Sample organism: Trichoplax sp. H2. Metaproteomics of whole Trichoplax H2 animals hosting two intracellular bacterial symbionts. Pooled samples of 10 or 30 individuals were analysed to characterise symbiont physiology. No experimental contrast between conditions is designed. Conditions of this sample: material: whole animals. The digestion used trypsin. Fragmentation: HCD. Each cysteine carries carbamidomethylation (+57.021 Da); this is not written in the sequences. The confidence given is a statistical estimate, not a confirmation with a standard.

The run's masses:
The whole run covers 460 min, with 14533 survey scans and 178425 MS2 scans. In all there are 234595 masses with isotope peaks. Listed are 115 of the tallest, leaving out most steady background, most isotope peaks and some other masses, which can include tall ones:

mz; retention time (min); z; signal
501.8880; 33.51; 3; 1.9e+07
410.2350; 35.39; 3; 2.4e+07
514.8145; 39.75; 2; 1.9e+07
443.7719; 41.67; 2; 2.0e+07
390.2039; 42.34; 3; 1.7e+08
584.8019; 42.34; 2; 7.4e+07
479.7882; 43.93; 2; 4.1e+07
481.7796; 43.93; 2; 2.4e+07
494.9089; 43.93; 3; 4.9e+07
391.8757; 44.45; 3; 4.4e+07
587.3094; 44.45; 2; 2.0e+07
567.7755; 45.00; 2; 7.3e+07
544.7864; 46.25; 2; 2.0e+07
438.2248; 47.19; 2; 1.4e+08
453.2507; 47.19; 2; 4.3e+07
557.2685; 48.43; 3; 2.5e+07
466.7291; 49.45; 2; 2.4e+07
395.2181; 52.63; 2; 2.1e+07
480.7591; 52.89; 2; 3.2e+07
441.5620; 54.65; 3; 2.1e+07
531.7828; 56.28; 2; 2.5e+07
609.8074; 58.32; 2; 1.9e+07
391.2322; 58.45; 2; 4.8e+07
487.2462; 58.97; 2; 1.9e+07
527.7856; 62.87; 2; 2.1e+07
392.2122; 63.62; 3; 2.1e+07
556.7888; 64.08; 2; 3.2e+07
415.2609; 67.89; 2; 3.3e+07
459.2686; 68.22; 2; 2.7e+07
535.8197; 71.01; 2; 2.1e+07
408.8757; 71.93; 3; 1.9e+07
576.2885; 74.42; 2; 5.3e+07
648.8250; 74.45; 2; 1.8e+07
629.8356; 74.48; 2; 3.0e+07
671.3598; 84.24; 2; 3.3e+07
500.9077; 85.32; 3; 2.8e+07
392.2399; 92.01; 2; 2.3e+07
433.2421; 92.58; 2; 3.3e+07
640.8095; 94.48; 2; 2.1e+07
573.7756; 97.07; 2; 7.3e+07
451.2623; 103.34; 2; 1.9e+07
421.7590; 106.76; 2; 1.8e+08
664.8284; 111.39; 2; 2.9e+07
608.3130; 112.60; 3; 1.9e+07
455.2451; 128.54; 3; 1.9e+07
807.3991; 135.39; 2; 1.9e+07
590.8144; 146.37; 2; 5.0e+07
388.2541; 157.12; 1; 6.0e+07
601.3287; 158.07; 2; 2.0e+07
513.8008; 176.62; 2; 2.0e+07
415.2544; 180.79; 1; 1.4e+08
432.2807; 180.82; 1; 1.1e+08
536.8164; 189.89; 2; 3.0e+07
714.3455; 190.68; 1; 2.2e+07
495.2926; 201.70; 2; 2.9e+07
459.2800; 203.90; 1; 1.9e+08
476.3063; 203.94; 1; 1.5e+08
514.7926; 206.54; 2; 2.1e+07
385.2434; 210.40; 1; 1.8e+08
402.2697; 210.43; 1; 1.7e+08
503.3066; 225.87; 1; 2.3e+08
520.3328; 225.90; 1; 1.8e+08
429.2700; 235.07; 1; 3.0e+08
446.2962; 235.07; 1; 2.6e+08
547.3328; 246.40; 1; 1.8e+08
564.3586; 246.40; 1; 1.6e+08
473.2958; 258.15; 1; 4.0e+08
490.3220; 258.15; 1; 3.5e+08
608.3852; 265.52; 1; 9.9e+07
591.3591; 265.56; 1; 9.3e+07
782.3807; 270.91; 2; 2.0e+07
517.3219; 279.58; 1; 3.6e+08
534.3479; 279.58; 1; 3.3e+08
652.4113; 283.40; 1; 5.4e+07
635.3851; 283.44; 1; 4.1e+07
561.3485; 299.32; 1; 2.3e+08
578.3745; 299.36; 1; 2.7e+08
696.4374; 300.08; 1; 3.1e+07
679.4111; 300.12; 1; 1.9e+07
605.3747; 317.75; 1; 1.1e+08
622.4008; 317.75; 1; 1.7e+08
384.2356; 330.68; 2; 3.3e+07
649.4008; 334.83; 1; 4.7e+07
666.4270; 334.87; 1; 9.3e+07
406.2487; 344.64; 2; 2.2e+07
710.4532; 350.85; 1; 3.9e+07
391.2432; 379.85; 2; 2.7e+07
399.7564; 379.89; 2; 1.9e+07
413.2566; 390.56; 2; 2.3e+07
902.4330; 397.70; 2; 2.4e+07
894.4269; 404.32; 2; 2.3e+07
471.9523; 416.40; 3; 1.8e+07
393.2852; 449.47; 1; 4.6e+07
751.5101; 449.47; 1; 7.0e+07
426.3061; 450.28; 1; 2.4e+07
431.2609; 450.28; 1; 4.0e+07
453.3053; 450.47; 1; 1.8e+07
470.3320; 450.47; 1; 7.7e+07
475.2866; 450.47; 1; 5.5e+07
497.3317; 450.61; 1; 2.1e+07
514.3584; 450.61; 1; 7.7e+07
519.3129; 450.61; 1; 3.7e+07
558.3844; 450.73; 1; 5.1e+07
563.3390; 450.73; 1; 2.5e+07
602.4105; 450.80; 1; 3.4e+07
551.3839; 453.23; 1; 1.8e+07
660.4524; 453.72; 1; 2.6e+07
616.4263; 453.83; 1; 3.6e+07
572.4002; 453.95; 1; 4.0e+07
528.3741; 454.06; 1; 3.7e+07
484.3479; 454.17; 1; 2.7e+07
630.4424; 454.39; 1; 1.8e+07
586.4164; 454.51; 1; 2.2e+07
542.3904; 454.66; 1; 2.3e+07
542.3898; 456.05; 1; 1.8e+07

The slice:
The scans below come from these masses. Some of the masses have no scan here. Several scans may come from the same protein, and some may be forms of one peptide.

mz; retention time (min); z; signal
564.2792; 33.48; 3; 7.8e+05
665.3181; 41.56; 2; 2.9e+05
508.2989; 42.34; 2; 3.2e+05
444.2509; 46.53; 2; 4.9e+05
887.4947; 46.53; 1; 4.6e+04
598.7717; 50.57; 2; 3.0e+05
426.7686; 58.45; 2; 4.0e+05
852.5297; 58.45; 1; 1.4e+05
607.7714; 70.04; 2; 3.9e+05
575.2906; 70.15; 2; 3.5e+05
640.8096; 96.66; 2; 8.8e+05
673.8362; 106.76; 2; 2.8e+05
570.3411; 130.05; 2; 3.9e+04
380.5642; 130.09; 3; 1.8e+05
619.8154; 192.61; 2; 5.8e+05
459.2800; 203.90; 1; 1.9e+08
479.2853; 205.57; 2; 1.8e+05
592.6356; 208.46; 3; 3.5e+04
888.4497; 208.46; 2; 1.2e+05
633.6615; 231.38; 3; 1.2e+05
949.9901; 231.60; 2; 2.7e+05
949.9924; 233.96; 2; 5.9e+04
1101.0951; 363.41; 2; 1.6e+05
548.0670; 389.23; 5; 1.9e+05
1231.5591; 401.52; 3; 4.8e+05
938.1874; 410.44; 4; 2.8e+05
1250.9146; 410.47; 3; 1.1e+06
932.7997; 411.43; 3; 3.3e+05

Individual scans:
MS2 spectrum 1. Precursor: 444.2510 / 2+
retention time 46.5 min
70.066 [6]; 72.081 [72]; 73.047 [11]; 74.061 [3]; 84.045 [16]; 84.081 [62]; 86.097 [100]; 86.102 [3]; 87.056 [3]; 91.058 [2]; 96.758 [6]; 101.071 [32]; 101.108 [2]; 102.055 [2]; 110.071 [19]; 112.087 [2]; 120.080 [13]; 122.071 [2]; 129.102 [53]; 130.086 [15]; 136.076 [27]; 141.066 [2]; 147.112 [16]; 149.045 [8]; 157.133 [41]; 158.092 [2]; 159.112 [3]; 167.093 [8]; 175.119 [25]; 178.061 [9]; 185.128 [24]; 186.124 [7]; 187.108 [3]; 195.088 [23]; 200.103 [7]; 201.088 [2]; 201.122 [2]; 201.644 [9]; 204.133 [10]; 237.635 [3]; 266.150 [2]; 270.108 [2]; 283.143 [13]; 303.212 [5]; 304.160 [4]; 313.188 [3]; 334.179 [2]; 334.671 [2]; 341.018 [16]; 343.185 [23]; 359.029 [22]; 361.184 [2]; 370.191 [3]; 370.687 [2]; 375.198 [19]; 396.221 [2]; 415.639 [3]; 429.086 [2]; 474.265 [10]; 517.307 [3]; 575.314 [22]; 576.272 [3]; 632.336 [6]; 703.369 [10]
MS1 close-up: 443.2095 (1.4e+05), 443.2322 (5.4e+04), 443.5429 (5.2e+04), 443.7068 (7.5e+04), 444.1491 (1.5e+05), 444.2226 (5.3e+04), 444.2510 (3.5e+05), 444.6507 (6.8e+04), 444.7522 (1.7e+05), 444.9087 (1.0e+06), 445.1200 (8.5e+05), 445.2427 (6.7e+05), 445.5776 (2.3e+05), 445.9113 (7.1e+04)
Peak annotations:
imm L/I: 86.10
imm V: 72.08
a2: 157.13
imm Q: 101.07
y1: 175.12
b2: 185.13
y6-H2O^2: 343.19
y5: 575.31
y3: 375.20
imm E-H2O: 84.05
y4: 474.27
y6: 703.37
int(AQ): 200.10
y2: 304.16
y4^2: 237.64
b3: 313.19
imm T: 74.06
imm R-NH3: 112.09
b4-H2O: 396.22
y1-NH3: 158.09
int(AE): 201.09
imm E: 102.06
int(TV): 201.12
Hits:
1. LAQTVAER, firm

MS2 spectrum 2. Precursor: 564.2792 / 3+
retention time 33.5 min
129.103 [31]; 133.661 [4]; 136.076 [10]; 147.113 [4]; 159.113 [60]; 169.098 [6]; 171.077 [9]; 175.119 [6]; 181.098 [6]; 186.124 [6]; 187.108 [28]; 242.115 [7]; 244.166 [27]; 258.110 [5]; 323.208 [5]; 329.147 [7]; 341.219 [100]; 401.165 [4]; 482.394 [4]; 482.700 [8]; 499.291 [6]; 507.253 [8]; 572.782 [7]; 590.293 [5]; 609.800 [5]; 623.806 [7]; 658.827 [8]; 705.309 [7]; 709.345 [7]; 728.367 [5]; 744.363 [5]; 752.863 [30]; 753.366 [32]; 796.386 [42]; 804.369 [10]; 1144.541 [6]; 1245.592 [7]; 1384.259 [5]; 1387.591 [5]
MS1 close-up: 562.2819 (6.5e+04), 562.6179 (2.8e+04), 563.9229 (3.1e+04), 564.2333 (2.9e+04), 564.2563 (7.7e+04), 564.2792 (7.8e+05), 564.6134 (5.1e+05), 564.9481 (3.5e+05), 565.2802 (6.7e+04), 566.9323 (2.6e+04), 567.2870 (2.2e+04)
Peak annotations:
y3: 341.22
a2: 159.11
y16^2: 796.39
y15^2 13C: 753.37
y1-H2O: 129.10
y15^2: 752.86
b2: 187.11
y2: 244.17
y13^2: 658.83
y14^2: 709.35
y12: 1245.59
y11^2: 572.78
b2-H2O: 169.10
y11: 1144.54
y5: 499.29
y15-NH3^2: 744.36
y3-H2O: 323.21
y7: 728.37
y1: 147.11
Hits:
1. VSSTATSSNKNDASPPK, firm

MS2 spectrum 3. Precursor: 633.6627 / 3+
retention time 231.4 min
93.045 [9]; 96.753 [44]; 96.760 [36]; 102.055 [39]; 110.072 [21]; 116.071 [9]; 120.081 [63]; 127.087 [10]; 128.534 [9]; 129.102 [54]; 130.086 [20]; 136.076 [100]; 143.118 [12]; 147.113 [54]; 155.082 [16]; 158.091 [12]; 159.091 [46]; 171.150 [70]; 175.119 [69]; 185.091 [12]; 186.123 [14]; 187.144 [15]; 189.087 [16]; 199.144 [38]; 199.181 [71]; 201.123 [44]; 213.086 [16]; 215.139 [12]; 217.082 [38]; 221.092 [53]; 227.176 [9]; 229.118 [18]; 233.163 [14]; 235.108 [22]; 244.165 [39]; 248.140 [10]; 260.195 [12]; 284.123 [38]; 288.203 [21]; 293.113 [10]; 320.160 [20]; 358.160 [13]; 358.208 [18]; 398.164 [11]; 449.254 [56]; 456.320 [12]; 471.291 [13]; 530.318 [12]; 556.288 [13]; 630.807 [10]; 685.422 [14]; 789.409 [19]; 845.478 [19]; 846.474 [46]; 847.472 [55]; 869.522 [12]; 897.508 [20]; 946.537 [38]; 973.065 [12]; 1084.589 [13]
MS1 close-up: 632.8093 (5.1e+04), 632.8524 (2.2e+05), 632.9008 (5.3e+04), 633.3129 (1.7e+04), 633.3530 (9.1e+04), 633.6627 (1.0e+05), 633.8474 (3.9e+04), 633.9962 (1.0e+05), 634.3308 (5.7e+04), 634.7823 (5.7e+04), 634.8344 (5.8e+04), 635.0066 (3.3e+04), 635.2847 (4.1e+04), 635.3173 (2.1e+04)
Peak annotations:
imm Y: 136.08
a2: 171.15
y8^2: 449.25
y1-H2O: 129.10
y1: 147.11
y2: 244.17
imm E: 102.06
int(PGE): 284.12
b2: 199.14
y8: 897.51
y1-NH3: 130.09
y3: 358.21
y6: 685.42
int(VEE): 358.16
y4: 471.29
Hits:
1. VVVEEYPGEPDTLLNPK, firm

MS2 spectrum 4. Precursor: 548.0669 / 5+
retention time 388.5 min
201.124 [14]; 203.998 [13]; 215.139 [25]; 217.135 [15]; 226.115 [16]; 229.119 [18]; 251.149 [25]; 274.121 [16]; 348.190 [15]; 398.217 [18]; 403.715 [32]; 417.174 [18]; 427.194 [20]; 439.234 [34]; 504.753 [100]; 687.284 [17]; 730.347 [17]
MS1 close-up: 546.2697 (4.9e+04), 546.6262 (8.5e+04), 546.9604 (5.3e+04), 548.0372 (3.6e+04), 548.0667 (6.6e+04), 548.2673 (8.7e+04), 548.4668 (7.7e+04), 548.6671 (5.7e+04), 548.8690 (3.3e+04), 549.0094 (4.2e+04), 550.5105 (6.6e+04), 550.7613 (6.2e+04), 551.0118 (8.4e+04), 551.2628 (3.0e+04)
Peak annotations:
y9^2: 504.75
y8^2: 439.23
y7^2: 403.72
b2: 251.15
int(LD): 229.12
y3: 398.22
int(MAA): 274.12
int(LS): 201.12
Hits:
1. LHDYDDNSKLDGLEIMAALSHHNK, tentative

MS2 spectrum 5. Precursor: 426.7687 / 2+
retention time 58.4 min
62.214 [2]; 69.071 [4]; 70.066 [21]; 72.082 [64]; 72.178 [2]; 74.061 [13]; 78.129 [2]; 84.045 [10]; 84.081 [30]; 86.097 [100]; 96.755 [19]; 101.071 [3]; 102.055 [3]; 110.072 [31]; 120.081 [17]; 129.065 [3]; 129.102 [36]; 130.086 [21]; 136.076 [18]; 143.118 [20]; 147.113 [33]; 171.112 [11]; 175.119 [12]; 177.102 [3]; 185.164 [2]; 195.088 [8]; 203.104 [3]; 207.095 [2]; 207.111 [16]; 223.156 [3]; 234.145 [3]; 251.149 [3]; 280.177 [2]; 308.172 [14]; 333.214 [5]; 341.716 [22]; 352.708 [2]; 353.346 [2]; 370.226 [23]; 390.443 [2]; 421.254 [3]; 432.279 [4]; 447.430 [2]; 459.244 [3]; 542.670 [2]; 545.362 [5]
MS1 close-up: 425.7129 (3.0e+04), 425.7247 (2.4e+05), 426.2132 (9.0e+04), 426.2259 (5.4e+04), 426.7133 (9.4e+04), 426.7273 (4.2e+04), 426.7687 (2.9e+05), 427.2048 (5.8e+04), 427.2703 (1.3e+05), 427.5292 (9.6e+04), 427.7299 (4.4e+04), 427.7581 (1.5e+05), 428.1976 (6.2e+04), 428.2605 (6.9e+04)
Peak annotations:
imm L/I: 86.10
imm V: 72.08
y1-H2O: 129.10
y1: 147.11
imm H: 110.07
imm K-NH3: 84.08
y7^2: 370.23
y6^2: 341.72
y1-NH3: 130.09
a2: 143.12
b3: 308.17
b2: 171.11
int(GH): 195.09
y3: 333.21
y5: 545.36
y4: 432.28
int(HI-CO): 223.16
b4: 421.25
int(HI): 251.15
a3: 280.18
Hits:
1. IGHIVSVK, firm

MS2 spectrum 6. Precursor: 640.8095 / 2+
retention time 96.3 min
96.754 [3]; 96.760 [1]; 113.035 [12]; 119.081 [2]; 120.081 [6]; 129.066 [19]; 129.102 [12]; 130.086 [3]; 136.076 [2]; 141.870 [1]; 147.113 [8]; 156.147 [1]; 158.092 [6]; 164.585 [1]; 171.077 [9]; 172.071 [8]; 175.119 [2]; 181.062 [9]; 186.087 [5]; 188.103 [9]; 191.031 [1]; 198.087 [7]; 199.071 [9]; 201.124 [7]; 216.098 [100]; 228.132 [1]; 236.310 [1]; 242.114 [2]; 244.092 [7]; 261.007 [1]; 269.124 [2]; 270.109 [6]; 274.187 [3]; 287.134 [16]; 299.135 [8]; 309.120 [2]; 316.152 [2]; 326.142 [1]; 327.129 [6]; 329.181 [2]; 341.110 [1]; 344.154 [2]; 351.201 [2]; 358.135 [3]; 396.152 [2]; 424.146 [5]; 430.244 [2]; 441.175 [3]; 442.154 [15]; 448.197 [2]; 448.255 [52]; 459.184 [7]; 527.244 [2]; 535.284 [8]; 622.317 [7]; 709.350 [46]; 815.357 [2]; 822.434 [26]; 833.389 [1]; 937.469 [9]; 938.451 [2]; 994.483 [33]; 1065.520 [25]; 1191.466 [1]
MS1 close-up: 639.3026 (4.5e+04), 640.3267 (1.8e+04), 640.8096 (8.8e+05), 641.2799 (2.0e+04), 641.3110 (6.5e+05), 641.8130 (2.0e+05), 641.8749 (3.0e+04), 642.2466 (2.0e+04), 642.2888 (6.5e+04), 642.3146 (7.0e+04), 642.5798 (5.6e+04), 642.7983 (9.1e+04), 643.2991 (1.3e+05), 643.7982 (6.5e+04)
Peak annotations: no ion series assigned
Hits: not identified

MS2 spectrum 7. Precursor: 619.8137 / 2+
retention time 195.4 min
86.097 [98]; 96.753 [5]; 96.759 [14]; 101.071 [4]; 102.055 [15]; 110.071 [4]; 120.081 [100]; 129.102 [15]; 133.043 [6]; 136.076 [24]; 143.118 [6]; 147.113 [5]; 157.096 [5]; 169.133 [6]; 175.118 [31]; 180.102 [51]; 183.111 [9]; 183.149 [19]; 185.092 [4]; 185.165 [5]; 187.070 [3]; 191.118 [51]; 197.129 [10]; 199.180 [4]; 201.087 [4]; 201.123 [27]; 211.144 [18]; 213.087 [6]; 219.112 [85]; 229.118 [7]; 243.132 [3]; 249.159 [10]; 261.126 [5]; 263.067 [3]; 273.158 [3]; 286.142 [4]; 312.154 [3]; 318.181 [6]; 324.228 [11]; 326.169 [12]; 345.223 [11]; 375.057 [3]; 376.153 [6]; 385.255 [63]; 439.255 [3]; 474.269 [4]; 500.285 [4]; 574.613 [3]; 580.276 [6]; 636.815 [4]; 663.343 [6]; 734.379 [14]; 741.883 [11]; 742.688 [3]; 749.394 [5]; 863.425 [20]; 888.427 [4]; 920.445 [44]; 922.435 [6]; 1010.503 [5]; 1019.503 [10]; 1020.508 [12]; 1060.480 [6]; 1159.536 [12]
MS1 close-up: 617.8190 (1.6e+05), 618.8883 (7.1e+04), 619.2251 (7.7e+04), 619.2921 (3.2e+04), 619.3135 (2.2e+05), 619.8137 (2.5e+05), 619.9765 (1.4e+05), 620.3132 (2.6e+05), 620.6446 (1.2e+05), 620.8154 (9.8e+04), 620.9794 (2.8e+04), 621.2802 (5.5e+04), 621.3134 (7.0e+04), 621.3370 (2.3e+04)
Peak annotations:
imm F: 120.08
imm L/I: 86.10
y1: 175.12
a2: 201.12
a1: 102.06
y3: 345.22
b2: 229.12
y8: 1010.50
y6: 749.39
imm Q: 101.07
y4: 474.27
Hits:
1. EVFNQFEGLR, good

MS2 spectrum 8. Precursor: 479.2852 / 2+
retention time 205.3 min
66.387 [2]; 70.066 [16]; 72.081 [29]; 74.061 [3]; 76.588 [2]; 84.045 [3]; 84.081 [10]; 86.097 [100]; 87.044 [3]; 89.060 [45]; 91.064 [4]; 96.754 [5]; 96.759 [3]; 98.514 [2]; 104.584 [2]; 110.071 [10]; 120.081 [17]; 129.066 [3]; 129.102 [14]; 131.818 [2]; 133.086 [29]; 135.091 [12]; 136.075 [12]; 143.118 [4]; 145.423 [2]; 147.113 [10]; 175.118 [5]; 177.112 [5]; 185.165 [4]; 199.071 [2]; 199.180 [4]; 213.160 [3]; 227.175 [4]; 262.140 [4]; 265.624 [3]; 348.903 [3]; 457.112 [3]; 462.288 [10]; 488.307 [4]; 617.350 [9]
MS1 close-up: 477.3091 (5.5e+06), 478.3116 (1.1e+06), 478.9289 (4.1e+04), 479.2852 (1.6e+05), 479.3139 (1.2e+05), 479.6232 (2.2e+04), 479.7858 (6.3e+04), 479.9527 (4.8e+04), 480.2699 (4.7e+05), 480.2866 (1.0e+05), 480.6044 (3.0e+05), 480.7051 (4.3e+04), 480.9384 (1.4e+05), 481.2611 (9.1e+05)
Peak annotations:
imm L/I: 86.10
imm V: 72.08
y1-H2O: 129.10
y1: 147.11
imm K-NH3: 84.08
y5: 617.35
y4: 488.31
y2: 262.14
imm E-H2O: 84.05
b2: 129.07
Hits:
1. AGLVELLDK, firm

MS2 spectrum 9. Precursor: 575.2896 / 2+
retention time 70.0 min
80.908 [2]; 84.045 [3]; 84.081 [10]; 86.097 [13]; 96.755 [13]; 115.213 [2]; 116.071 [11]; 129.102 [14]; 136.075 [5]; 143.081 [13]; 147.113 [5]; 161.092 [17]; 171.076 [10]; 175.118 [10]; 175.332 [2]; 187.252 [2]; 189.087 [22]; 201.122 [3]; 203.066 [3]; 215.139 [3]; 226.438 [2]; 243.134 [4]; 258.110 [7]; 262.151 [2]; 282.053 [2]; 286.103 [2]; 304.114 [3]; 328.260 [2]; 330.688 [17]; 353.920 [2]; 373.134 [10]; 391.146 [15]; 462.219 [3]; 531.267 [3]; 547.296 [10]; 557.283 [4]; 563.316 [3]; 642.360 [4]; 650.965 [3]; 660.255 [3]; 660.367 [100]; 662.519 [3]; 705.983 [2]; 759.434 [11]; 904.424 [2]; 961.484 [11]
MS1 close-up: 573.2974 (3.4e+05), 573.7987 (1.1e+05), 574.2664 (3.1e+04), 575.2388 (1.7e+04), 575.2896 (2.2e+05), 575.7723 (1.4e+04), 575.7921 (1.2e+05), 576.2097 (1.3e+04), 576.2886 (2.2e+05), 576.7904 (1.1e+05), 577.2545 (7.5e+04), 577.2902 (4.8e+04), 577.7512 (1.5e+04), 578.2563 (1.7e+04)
Peak annotations:
y6: 660.37
b2: 189.09
y6^2: 330.69
a2: 161.09
b4: 391.15
y9: 961.48
y7: 759.43
y1: 175.12
b4-H2O: 373.13
b2-H2O: 171.08
b3-H2O: 258.11
y6-H2O: 642.36
y5: 563.32
int(TV): 201.12
int(SD): 203.07
int(TSD): 304.11
y2: 262.15
int(TSD-H2O): 286.10
Hits:
1. STSDVPTVTSR, firm

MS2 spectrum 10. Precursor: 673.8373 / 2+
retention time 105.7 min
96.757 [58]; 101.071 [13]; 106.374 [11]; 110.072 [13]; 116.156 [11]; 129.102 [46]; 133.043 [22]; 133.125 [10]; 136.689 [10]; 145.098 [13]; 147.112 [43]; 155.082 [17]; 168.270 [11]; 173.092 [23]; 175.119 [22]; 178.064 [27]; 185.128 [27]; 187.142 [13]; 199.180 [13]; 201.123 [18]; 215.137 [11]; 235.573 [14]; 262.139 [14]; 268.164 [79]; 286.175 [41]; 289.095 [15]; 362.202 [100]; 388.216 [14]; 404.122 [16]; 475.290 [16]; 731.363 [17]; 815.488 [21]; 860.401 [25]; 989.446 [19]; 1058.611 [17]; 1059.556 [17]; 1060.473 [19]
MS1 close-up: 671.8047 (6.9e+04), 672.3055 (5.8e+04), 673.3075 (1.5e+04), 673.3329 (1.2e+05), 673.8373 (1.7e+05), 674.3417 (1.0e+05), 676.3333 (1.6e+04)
Peak annotations:
y3: 362.20
y1-H2O: 129.10
y1: 147.11
a1: 133.04
y7: 815.49
b3: 404.12
y4: 475.29
b2: 289.10
imm Q: 101.07
Hits:
1. CQDQLQVISQK, firm

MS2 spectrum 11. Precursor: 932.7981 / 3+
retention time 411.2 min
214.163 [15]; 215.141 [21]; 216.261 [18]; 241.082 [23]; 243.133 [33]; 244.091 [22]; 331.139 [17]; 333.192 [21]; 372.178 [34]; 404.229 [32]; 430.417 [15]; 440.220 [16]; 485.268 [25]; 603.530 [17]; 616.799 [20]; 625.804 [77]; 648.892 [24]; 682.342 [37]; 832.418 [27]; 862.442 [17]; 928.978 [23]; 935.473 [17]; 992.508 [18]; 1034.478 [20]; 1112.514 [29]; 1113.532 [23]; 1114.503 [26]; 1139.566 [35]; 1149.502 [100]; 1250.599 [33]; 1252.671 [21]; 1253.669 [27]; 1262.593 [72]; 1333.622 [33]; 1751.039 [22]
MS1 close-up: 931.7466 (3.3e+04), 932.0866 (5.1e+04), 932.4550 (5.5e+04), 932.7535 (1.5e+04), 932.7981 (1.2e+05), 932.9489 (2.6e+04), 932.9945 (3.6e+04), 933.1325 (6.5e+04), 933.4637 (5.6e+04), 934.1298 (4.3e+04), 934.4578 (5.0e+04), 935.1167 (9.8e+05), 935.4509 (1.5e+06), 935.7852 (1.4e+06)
Peak annotations: no ion series assigned
Hits: unassigned

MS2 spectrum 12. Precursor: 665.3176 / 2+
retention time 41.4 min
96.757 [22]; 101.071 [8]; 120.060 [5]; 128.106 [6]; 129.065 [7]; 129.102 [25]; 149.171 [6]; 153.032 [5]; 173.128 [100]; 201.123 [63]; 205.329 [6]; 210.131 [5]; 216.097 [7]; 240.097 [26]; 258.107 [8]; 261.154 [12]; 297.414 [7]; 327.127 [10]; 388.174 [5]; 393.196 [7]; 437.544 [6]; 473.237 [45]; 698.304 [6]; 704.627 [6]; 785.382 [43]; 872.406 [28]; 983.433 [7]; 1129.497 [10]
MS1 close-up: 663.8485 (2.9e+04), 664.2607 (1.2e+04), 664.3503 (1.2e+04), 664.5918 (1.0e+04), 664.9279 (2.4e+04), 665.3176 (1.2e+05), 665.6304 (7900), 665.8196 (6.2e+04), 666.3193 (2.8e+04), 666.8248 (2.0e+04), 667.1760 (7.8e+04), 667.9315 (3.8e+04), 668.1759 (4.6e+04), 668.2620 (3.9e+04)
Peak annotations:
a2: 173.13
b2: 201.12
y4: 473.24
y7: 785.38
y8: 872.41
int(EQ-H2O): 240.10
y1-H2O: 129.10
y2: 261.15
y10: 1129.50
int(NPD): 327.13
imm Q: 101.07
int(EQ): 258.11
int(QS): 216.10
y9-NH3: 983.43
y7^2: 393.20
Hits:
1. TVEQSPTNPDNK, good

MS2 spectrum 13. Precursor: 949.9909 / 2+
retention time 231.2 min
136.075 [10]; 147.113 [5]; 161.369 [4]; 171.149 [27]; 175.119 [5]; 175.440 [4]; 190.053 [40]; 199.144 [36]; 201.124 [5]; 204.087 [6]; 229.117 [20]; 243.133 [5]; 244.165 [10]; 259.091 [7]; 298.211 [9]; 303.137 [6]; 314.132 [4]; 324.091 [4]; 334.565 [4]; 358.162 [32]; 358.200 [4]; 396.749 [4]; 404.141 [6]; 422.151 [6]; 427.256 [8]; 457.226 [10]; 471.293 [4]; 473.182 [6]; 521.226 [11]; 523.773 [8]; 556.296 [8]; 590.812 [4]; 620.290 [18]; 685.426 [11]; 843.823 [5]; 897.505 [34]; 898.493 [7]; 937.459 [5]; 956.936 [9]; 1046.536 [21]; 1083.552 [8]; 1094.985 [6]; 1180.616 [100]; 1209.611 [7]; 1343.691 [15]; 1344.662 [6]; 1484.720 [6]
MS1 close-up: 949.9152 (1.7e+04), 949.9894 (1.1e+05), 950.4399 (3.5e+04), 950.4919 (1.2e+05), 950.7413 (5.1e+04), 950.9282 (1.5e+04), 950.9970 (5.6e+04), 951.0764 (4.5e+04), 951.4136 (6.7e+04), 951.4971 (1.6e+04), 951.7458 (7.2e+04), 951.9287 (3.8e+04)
Same neutral mass as scan 3, in a different charge state and at about the same time. Recurring here: that scan's b2, y1, y2, y4, y6 and y8.
Peak annotations:
y11: 1180.62
b2: 199.14
y8: 897.51
int(VEE): 358.16
a2: 171.15
int(VE): 229.12
y12: 1343.69
int(VEEY): 521.23
y6: 685.43
int(VVEE): 457.23
y2: 244.17
imm Y: 136.08
b3: 298.21
b5: 556.30
y10: 1083.55
b4: 427.26
int(EE): 259.09
int(VE-CO): 201.12
y1: 147.11
y11^2: 590.81
y4: 471.29
int(PDT): 314.13
Hits:
1. VVVEEYPGEPDTLLNPK, firm

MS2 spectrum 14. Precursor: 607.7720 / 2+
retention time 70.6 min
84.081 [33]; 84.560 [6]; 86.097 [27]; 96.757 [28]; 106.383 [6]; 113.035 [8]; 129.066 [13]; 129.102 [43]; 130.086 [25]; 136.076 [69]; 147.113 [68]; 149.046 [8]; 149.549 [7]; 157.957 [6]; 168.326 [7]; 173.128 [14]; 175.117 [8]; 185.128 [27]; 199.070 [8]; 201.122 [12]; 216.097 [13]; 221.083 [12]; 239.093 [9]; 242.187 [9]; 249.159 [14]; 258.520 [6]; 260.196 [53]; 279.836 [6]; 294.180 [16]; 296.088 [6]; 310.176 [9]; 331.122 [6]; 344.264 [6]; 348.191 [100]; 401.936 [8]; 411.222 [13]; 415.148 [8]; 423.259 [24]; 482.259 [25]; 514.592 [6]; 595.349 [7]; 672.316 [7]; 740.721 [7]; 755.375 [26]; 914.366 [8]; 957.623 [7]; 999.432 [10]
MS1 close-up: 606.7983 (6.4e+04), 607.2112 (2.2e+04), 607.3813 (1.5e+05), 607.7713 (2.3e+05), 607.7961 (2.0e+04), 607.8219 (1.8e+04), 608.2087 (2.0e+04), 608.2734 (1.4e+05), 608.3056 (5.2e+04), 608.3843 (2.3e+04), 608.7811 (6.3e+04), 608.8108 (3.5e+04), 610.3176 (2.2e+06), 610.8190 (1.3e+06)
Peak annotations:
imm Y: 136.08
y1: 147.11
y1-H2O: 129.10
imm K-NH3: 84.08
imm L/I: 86.10
y6: 755.38
y1-NH3: 130.09
y4: 482.26
b2: 216.10
y3: 411.22
y8: 999.43
y2: 310.18
b2-NH3: 199.07
y5: 595.35
b3: 331.12
Hits:
1. TNDECIATYK, firm

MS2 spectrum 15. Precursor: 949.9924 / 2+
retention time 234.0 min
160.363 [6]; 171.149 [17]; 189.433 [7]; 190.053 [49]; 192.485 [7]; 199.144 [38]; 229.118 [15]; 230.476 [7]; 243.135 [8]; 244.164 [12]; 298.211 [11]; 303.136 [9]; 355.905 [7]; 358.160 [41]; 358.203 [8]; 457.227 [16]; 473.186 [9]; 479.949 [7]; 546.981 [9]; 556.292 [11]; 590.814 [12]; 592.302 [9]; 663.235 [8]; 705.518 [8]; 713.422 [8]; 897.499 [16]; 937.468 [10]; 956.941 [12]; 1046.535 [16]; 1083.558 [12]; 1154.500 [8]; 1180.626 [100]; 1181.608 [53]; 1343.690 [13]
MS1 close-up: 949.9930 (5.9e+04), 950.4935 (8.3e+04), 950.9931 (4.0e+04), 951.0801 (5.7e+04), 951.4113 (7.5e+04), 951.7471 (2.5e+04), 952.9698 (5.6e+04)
The same precursor as scan 13, but 3 min later. Recurring here: that scan's b3, b5, y2, y8, y10, y11, y11^2 and y12.
Peak annotations:
y11: 1180.63
int(VEE): 358.16
b2: 199.14
a2: 171.15
y8: 897.50
int(VVEE): 457.23
int(VE): 229.12
y12: 1343.69
y10: 1083.56
y2: 244.16
y11^2: 590.81
b5: 556.29
b3: 298.21
y3: 358.20
Hits:
1. VVVEEYPGEPDTLLNPK, firm

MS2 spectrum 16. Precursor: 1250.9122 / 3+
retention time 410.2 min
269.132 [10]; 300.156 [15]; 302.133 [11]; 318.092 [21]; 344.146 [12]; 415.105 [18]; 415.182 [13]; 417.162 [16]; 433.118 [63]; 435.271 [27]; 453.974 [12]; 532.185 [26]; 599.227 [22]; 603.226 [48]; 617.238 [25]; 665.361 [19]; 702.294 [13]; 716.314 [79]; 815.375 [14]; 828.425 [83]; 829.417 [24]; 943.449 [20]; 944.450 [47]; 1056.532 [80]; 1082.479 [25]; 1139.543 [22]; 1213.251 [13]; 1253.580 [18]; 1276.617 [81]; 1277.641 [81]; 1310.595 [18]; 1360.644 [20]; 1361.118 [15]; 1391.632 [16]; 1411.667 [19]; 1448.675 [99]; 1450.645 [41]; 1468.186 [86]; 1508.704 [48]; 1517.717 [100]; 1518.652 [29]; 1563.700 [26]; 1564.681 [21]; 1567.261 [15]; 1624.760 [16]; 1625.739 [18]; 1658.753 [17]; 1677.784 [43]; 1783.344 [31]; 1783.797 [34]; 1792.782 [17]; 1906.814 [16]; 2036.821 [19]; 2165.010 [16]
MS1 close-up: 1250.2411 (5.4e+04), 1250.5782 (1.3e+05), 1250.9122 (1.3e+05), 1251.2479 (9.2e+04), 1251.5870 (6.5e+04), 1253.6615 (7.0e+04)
Peak annotations:
y26^2: 1517.72
y12: 1448.68
y25^2: 1468.19
y6: 828.43
y10: 1276.62
y8: 1056.53
b7: 716.31
int(DDSD): 433.12
y26-H2O^2: 1508.70
y7 13C: 944.45
y3: 435.27
y13: 1563.70
y18^2: 1082.48
b6: 617.24
b6-H2O: 599.23
int(DDS): 318.09
y7: 943.45
y5: 665.36
y22^2: 1310.60
y14-H2O: 1658.75
y16: 1906.81
y28^2: 1624.76
y11: 1391.63
int(DSDV): 417.16
y27^2: 1567.26
b3: 300.16
b8: 815.38
b4: 415.18
int(IDD): 344.15
int(SDV): 302.13
Hits:
1. AIDDSDVVN[Deamidated]TVDEVLKEDDLDGDGYLDYTEFLR selected as M+1, fair
2. AIDDSDVVNTVDEVLKEDDLDGDGYLDYTEFLR selected as M+2, speculative
A deamidated peptide is hard to tell from a heavier isotope of the unmodified one.

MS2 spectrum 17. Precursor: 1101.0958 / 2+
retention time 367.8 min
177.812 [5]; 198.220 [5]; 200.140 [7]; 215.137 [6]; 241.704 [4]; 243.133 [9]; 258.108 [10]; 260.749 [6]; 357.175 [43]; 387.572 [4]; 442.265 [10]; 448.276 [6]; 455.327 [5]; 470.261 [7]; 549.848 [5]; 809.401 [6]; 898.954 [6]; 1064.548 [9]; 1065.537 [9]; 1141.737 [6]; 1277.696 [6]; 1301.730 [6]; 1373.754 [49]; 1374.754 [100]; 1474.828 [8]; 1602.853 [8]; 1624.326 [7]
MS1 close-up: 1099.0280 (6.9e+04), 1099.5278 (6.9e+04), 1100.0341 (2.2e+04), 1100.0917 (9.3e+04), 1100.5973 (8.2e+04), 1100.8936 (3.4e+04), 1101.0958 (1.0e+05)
Peak annotations: no ion series assigned
Hits: none found
Part of the spectrum fits: IENIQEVPLVVSDSVESITK (2+), giving b2 243.13, b3 357.18, y4 448.28, b4 470.26, y10 1064.55, y13 1373.75

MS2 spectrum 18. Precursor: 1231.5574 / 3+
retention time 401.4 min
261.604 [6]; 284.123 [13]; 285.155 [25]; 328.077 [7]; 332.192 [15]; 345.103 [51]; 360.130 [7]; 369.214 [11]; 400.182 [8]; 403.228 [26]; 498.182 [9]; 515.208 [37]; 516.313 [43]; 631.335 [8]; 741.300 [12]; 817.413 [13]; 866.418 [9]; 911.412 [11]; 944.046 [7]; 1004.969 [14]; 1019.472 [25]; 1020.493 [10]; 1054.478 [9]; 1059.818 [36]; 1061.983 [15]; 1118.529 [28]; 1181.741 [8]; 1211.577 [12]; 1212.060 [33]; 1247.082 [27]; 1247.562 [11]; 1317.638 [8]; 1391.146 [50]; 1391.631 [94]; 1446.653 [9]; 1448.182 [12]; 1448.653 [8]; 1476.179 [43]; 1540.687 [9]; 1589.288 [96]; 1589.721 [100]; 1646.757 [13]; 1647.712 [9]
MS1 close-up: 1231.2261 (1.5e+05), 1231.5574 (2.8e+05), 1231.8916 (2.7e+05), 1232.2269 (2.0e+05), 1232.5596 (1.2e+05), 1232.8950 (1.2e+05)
Peak annotations:
int(NDD): 345.10
y23^2: 1391.15
y25^2: 1476.18
y5: 516.31
b5: 515.21
y19^2: 1118.53
y21^2: 1247.08
y4: 403.23
y9: 1019.47
b3: 285.16
y18^2: 1061.98
y3: 332.19
int(PEG): 284.12
y7: 817.41
y28^2: 1646.76
b7: 741.30
y20^2: 1211.58
b9: 911.41
b5-NH3: 498.18
y26^2: 1540.69
y15^2: 866.42
y12: 1317.64
b4: 400.18
y6: 631.34
int(CQA): 360.13
Hits:
1. AVNDDPEGICQAWLDFEREEGQLSDWDIANAK selected as M+1, firm

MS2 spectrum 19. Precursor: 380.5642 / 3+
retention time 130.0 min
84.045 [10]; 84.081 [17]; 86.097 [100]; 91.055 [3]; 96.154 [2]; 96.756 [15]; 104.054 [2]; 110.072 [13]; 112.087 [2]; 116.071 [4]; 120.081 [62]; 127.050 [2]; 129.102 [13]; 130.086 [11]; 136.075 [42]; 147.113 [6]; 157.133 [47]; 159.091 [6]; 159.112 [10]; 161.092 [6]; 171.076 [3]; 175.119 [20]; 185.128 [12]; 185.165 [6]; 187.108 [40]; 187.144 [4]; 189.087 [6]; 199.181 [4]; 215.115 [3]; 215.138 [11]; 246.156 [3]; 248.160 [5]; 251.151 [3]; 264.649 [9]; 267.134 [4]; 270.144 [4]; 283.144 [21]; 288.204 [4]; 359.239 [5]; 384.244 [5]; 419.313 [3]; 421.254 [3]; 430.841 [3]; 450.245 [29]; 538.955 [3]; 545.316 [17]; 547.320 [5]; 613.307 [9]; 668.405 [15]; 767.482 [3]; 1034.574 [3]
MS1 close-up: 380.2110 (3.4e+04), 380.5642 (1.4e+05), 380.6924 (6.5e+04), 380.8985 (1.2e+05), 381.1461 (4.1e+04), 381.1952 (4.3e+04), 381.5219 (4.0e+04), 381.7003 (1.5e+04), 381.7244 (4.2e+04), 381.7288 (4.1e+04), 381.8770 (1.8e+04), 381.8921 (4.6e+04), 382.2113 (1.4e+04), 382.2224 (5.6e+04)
Peak annotations:
imm L/I: 86.10
a2: 157.13
imm K-NH3: 84.08
y6: 668.41
y1-H2O: 129.10
imm H: 110.07
b2: 185.13
y1-NH3: 130.09
y1: 147.11
y2: 248.16
y7^2: 384.24
y2-NH3^2: 116.07
int(GLHL): 421.25
y7: 767.48
Hits:
1. ALTSVGLHLTK, firm

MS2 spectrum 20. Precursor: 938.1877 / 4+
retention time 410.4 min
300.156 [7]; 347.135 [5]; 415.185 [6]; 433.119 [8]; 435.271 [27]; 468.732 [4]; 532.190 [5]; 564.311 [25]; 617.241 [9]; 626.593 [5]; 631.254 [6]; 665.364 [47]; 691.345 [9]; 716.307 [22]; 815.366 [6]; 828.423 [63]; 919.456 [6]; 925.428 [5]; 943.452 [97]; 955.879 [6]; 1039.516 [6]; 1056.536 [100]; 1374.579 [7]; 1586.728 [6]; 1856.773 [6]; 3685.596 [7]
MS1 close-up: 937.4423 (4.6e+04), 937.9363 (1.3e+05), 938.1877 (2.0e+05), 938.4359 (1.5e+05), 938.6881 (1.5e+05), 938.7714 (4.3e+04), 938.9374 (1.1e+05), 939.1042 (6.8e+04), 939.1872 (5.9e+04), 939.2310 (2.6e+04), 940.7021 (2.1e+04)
Peak annotations:
y8: 1056.54
y7: 943.45
y6: 828.42
y5: 665.36
y3: 435.27
y4: 564.31
b7: 716.31
b6: 617.24
int(DDSD): 433.12
b3: 300.16
b8: 815.37
y8-NH3: 1039.52
b4: 415.19
y7-H2O: 925.43
Hits:
1. AIDDSDVVNTVDEVLKEDDLDGDGYLDYTEFLR selected as M+1, good

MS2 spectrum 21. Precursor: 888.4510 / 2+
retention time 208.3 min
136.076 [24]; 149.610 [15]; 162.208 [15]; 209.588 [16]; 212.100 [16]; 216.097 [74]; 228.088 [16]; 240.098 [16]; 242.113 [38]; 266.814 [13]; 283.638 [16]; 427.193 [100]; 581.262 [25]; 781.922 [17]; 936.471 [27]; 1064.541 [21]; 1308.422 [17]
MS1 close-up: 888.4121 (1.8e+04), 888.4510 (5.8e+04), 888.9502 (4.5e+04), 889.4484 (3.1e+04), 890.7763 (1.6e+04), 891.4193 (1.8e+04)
Peak annotations:
b4: 427.19
b2: 242.11
y8: 936.47
b6-H2O: 581.26
imm Y: 136.08
y9: 1064.54
Hits:
1. [Acetyl]-AQQGATLQGYNNELVK, good

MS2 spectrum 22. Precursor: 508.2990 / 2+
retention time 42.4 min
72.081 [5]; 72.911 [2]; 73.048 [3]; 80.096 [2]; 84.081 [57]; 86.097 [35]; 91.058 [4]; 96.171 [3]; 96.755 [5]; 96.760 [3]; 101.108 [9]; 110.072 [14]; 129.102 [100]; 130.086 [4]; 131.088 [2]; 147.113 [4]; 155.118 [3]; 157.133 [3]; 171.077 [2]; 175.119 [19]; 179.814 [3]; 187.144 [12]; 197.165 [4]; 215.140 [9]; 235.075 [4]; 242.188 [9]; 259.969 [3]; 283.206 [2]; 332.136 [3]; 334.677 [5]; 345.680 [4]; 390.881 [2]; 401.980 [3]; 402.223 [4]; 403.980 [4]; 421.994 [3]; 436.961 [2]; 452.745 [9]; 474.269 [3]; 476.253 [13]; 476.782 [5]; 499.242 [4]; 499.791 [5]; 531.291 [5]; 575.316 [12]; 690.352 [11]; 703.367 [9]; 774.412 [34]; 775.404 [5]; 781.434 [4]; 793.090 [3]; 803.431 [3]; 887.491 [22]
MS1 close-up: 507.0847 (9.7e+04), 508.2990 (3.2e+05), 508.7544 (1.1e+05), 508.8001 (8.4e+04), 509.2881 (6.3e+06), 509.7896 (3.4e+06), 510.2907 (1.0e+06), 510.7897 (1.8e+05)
Relative to scan 1, this peptide measures about 128.10 Da heavier. Recurring here: scan 1's y1, y4 and y5.
Peak annotations:
imm K-NH3: 84.08
imm L/I: 86.10
y7: 774.41
y8: 887.49
y1: 175.12
y5: 575.32
a1: 101.11
b2: 242.19
imm V: 72.08
precursor-NH3^2: 499.79
y4: 474.27
Hits:
1. KLAQTVAER, firm

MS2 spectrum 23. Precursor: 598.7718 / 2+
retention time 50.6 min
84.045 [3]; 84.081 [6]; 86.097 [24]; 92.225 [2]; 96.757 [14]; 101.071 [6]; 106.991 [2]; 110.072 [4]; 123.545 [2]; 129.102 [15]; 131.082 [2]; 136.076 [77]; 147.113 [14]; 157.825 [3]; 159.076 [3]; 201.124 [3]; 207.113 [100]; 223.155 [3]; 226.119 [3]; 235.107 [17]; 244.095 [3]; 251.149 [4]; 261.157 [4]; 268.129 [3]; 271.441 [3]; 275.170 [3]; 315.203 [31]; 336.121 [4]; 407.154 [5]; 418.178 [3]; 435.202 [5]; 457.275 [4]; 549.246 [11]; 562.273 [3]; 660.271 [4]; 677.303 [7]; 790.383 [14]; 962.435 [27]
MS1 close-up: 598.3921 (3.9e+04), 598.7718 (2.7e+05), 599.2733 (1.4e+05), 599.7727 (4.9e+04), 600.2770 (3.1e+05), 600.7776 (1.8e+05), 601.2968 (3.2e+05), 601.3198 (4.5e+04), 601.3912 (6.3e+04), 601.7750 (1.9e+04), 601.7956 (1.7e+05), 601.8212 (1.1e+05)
Peak annotations:
a2: 207.11
imm Y: 136.08
y8: 962.44
imm L/I: 86.10
b2: 235.11
y1-H2O: 129.10
y6: 790.38
y1: 147.11
y4: 549.25
y5: 677.30
imm K-NH3: 84.08
imm Q: 101.07
y3: 435.20
b4: 407.15
y5-NH3: 660.27
int(YGD): 336.12
y2: 275.17
y3-NH3: 418.18
imm Q-NH3: 84.05
Hits:
1. AYGDIQNCQK, firm

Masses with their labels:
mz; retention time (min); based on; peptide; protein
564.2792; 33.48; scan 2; VSSTATSSNKNDASPPK; tRNA-binding domain-containing protein (B3RNJ1)
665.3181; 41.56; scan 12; TVEQSPTNPDNK; tRNA-binding domain-containing protein (B3RNJ1)
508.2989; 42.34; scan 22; KLAQTVAER; RRM domain-containing protein (B3SDG4)
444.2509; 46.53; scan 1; LAQTVAER; RRM domain-containing protein (B3SDG4)
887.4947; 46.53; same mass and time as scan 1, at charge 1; LAQTVAER; RRM domain-containing protein (B3SDG4)
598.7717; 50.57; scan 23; AYGDIQNCQK; RRM domain-containing protein (B3SDG4)
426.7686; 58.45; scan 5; IGHIVSVK; tRNA-binding domain-containing protein (B3RNJ1)
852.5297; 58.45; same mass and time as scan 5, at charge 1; IGHIVSVK; tRNA-binding domain-containing protein (B3RNJ1)
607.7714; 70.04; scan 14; TNDECIATYK; tRNA-binding domain-containing protein (B3RNJ1)
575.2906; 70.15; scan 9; STSDVPTVTSR; RRM domain-containing protein (B3SDG4)
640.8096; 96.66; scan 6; unlabelled; -
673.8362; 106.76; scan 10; CQDQLQVISQK; RRM domain-containing protein (B3SDG4)
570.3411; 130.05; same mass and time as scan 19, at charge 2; ALTSVGLHLTK; RRM domain-containing protein (B3SDG4)
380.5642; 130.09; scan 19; ALTSVGLHLTK; RRM domain-containing protein (B3SDG4)
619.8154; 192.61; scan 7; EVFNQFEGLR; RRM domain-containing protein (B3SDG4)
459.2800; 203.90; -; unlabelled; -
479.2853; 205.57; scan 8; AGLVELLDK; RRM domain-containing protein (B3SDG4)
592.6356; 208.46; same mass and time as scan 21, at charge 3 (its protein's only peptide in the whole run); [Acetyl]-AQQGATLQGYNNELVK; Sjoegren syndrome nuclear autoantigen 1 (B3RVN5) (rests on one peptide)
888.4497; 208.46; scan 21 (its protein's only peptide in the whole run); [Acetyl]-AQQGATLQGYNNELVK; Sjoegren syndrome nuclear autoantigen 1 (B3RVN5) (rests on one peptide)
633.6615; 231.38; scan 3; VVVEEYPGEPDTLLNPK; tRNA-binding domain-containing protein (B3RNJ1)
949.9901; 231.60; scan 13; VVVEEYPGEPDTLLNPK; tRNA-binding domain-containing protein (B3RNJ1)
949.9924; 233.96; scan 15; VVVEEYPGEPDTLLNPK; tRNA-binding domain-containing protein (B3RNJ1)
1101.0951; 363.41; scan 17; unlabelled; -
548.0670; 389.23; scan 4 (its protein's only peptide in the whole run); LHDYDDNSKLDGLEIMAALSHHNK (uncertain); EF-hand domain-containing protein (B3S581), if the peptide is right (rests on one peptide)
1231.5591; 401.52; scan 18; AVNDDPEGICQAWLDFEREEGQLSDWDIANAK selected as M+1; RRM domain-containing protein (B3SDG4)
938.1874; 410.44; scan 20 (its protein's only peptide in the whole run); AIDDSDVVNTVDEVLKEDDLDGDGYLDYTEFLR selected as M+1; EF-hand domain-containing protein (B3S581) (rests on one peptide)
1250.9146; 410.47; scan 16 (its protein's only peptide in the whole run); AIDDSDVVN[Deamidated]TVDEVLKEDDLDGDGYLDYTEFLR selected as M+1 (uncertain); EF-hand domain-containing protein (B3S581) (rests on one peptide)
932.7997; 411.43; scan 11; unlabelled; -

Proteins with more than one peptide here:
- Scans 1, 7, 8, 9, 10, 18, 19, 22 and 23: 9 peptides of RRM domain-containing protein (TRIADDRAFT_62320, B3SDG4, Trichoplax adhaerens). These scans cover residues 173-181, 217-227, 534-543, 551-593, 624-632, 791-800 and 876-886 of its 930 residues.
- Scans 2, 3, 5, 12, 13, 14 and 15: 5 peptides of tRNA-binding domain-containing protein (TRIADDRAFT_20863, B3RNJ1, Trichoplax adhaerens). These scans cover residues 85-101, 105-116, 153-160, 245-261 and 274-283 of its 306 residues.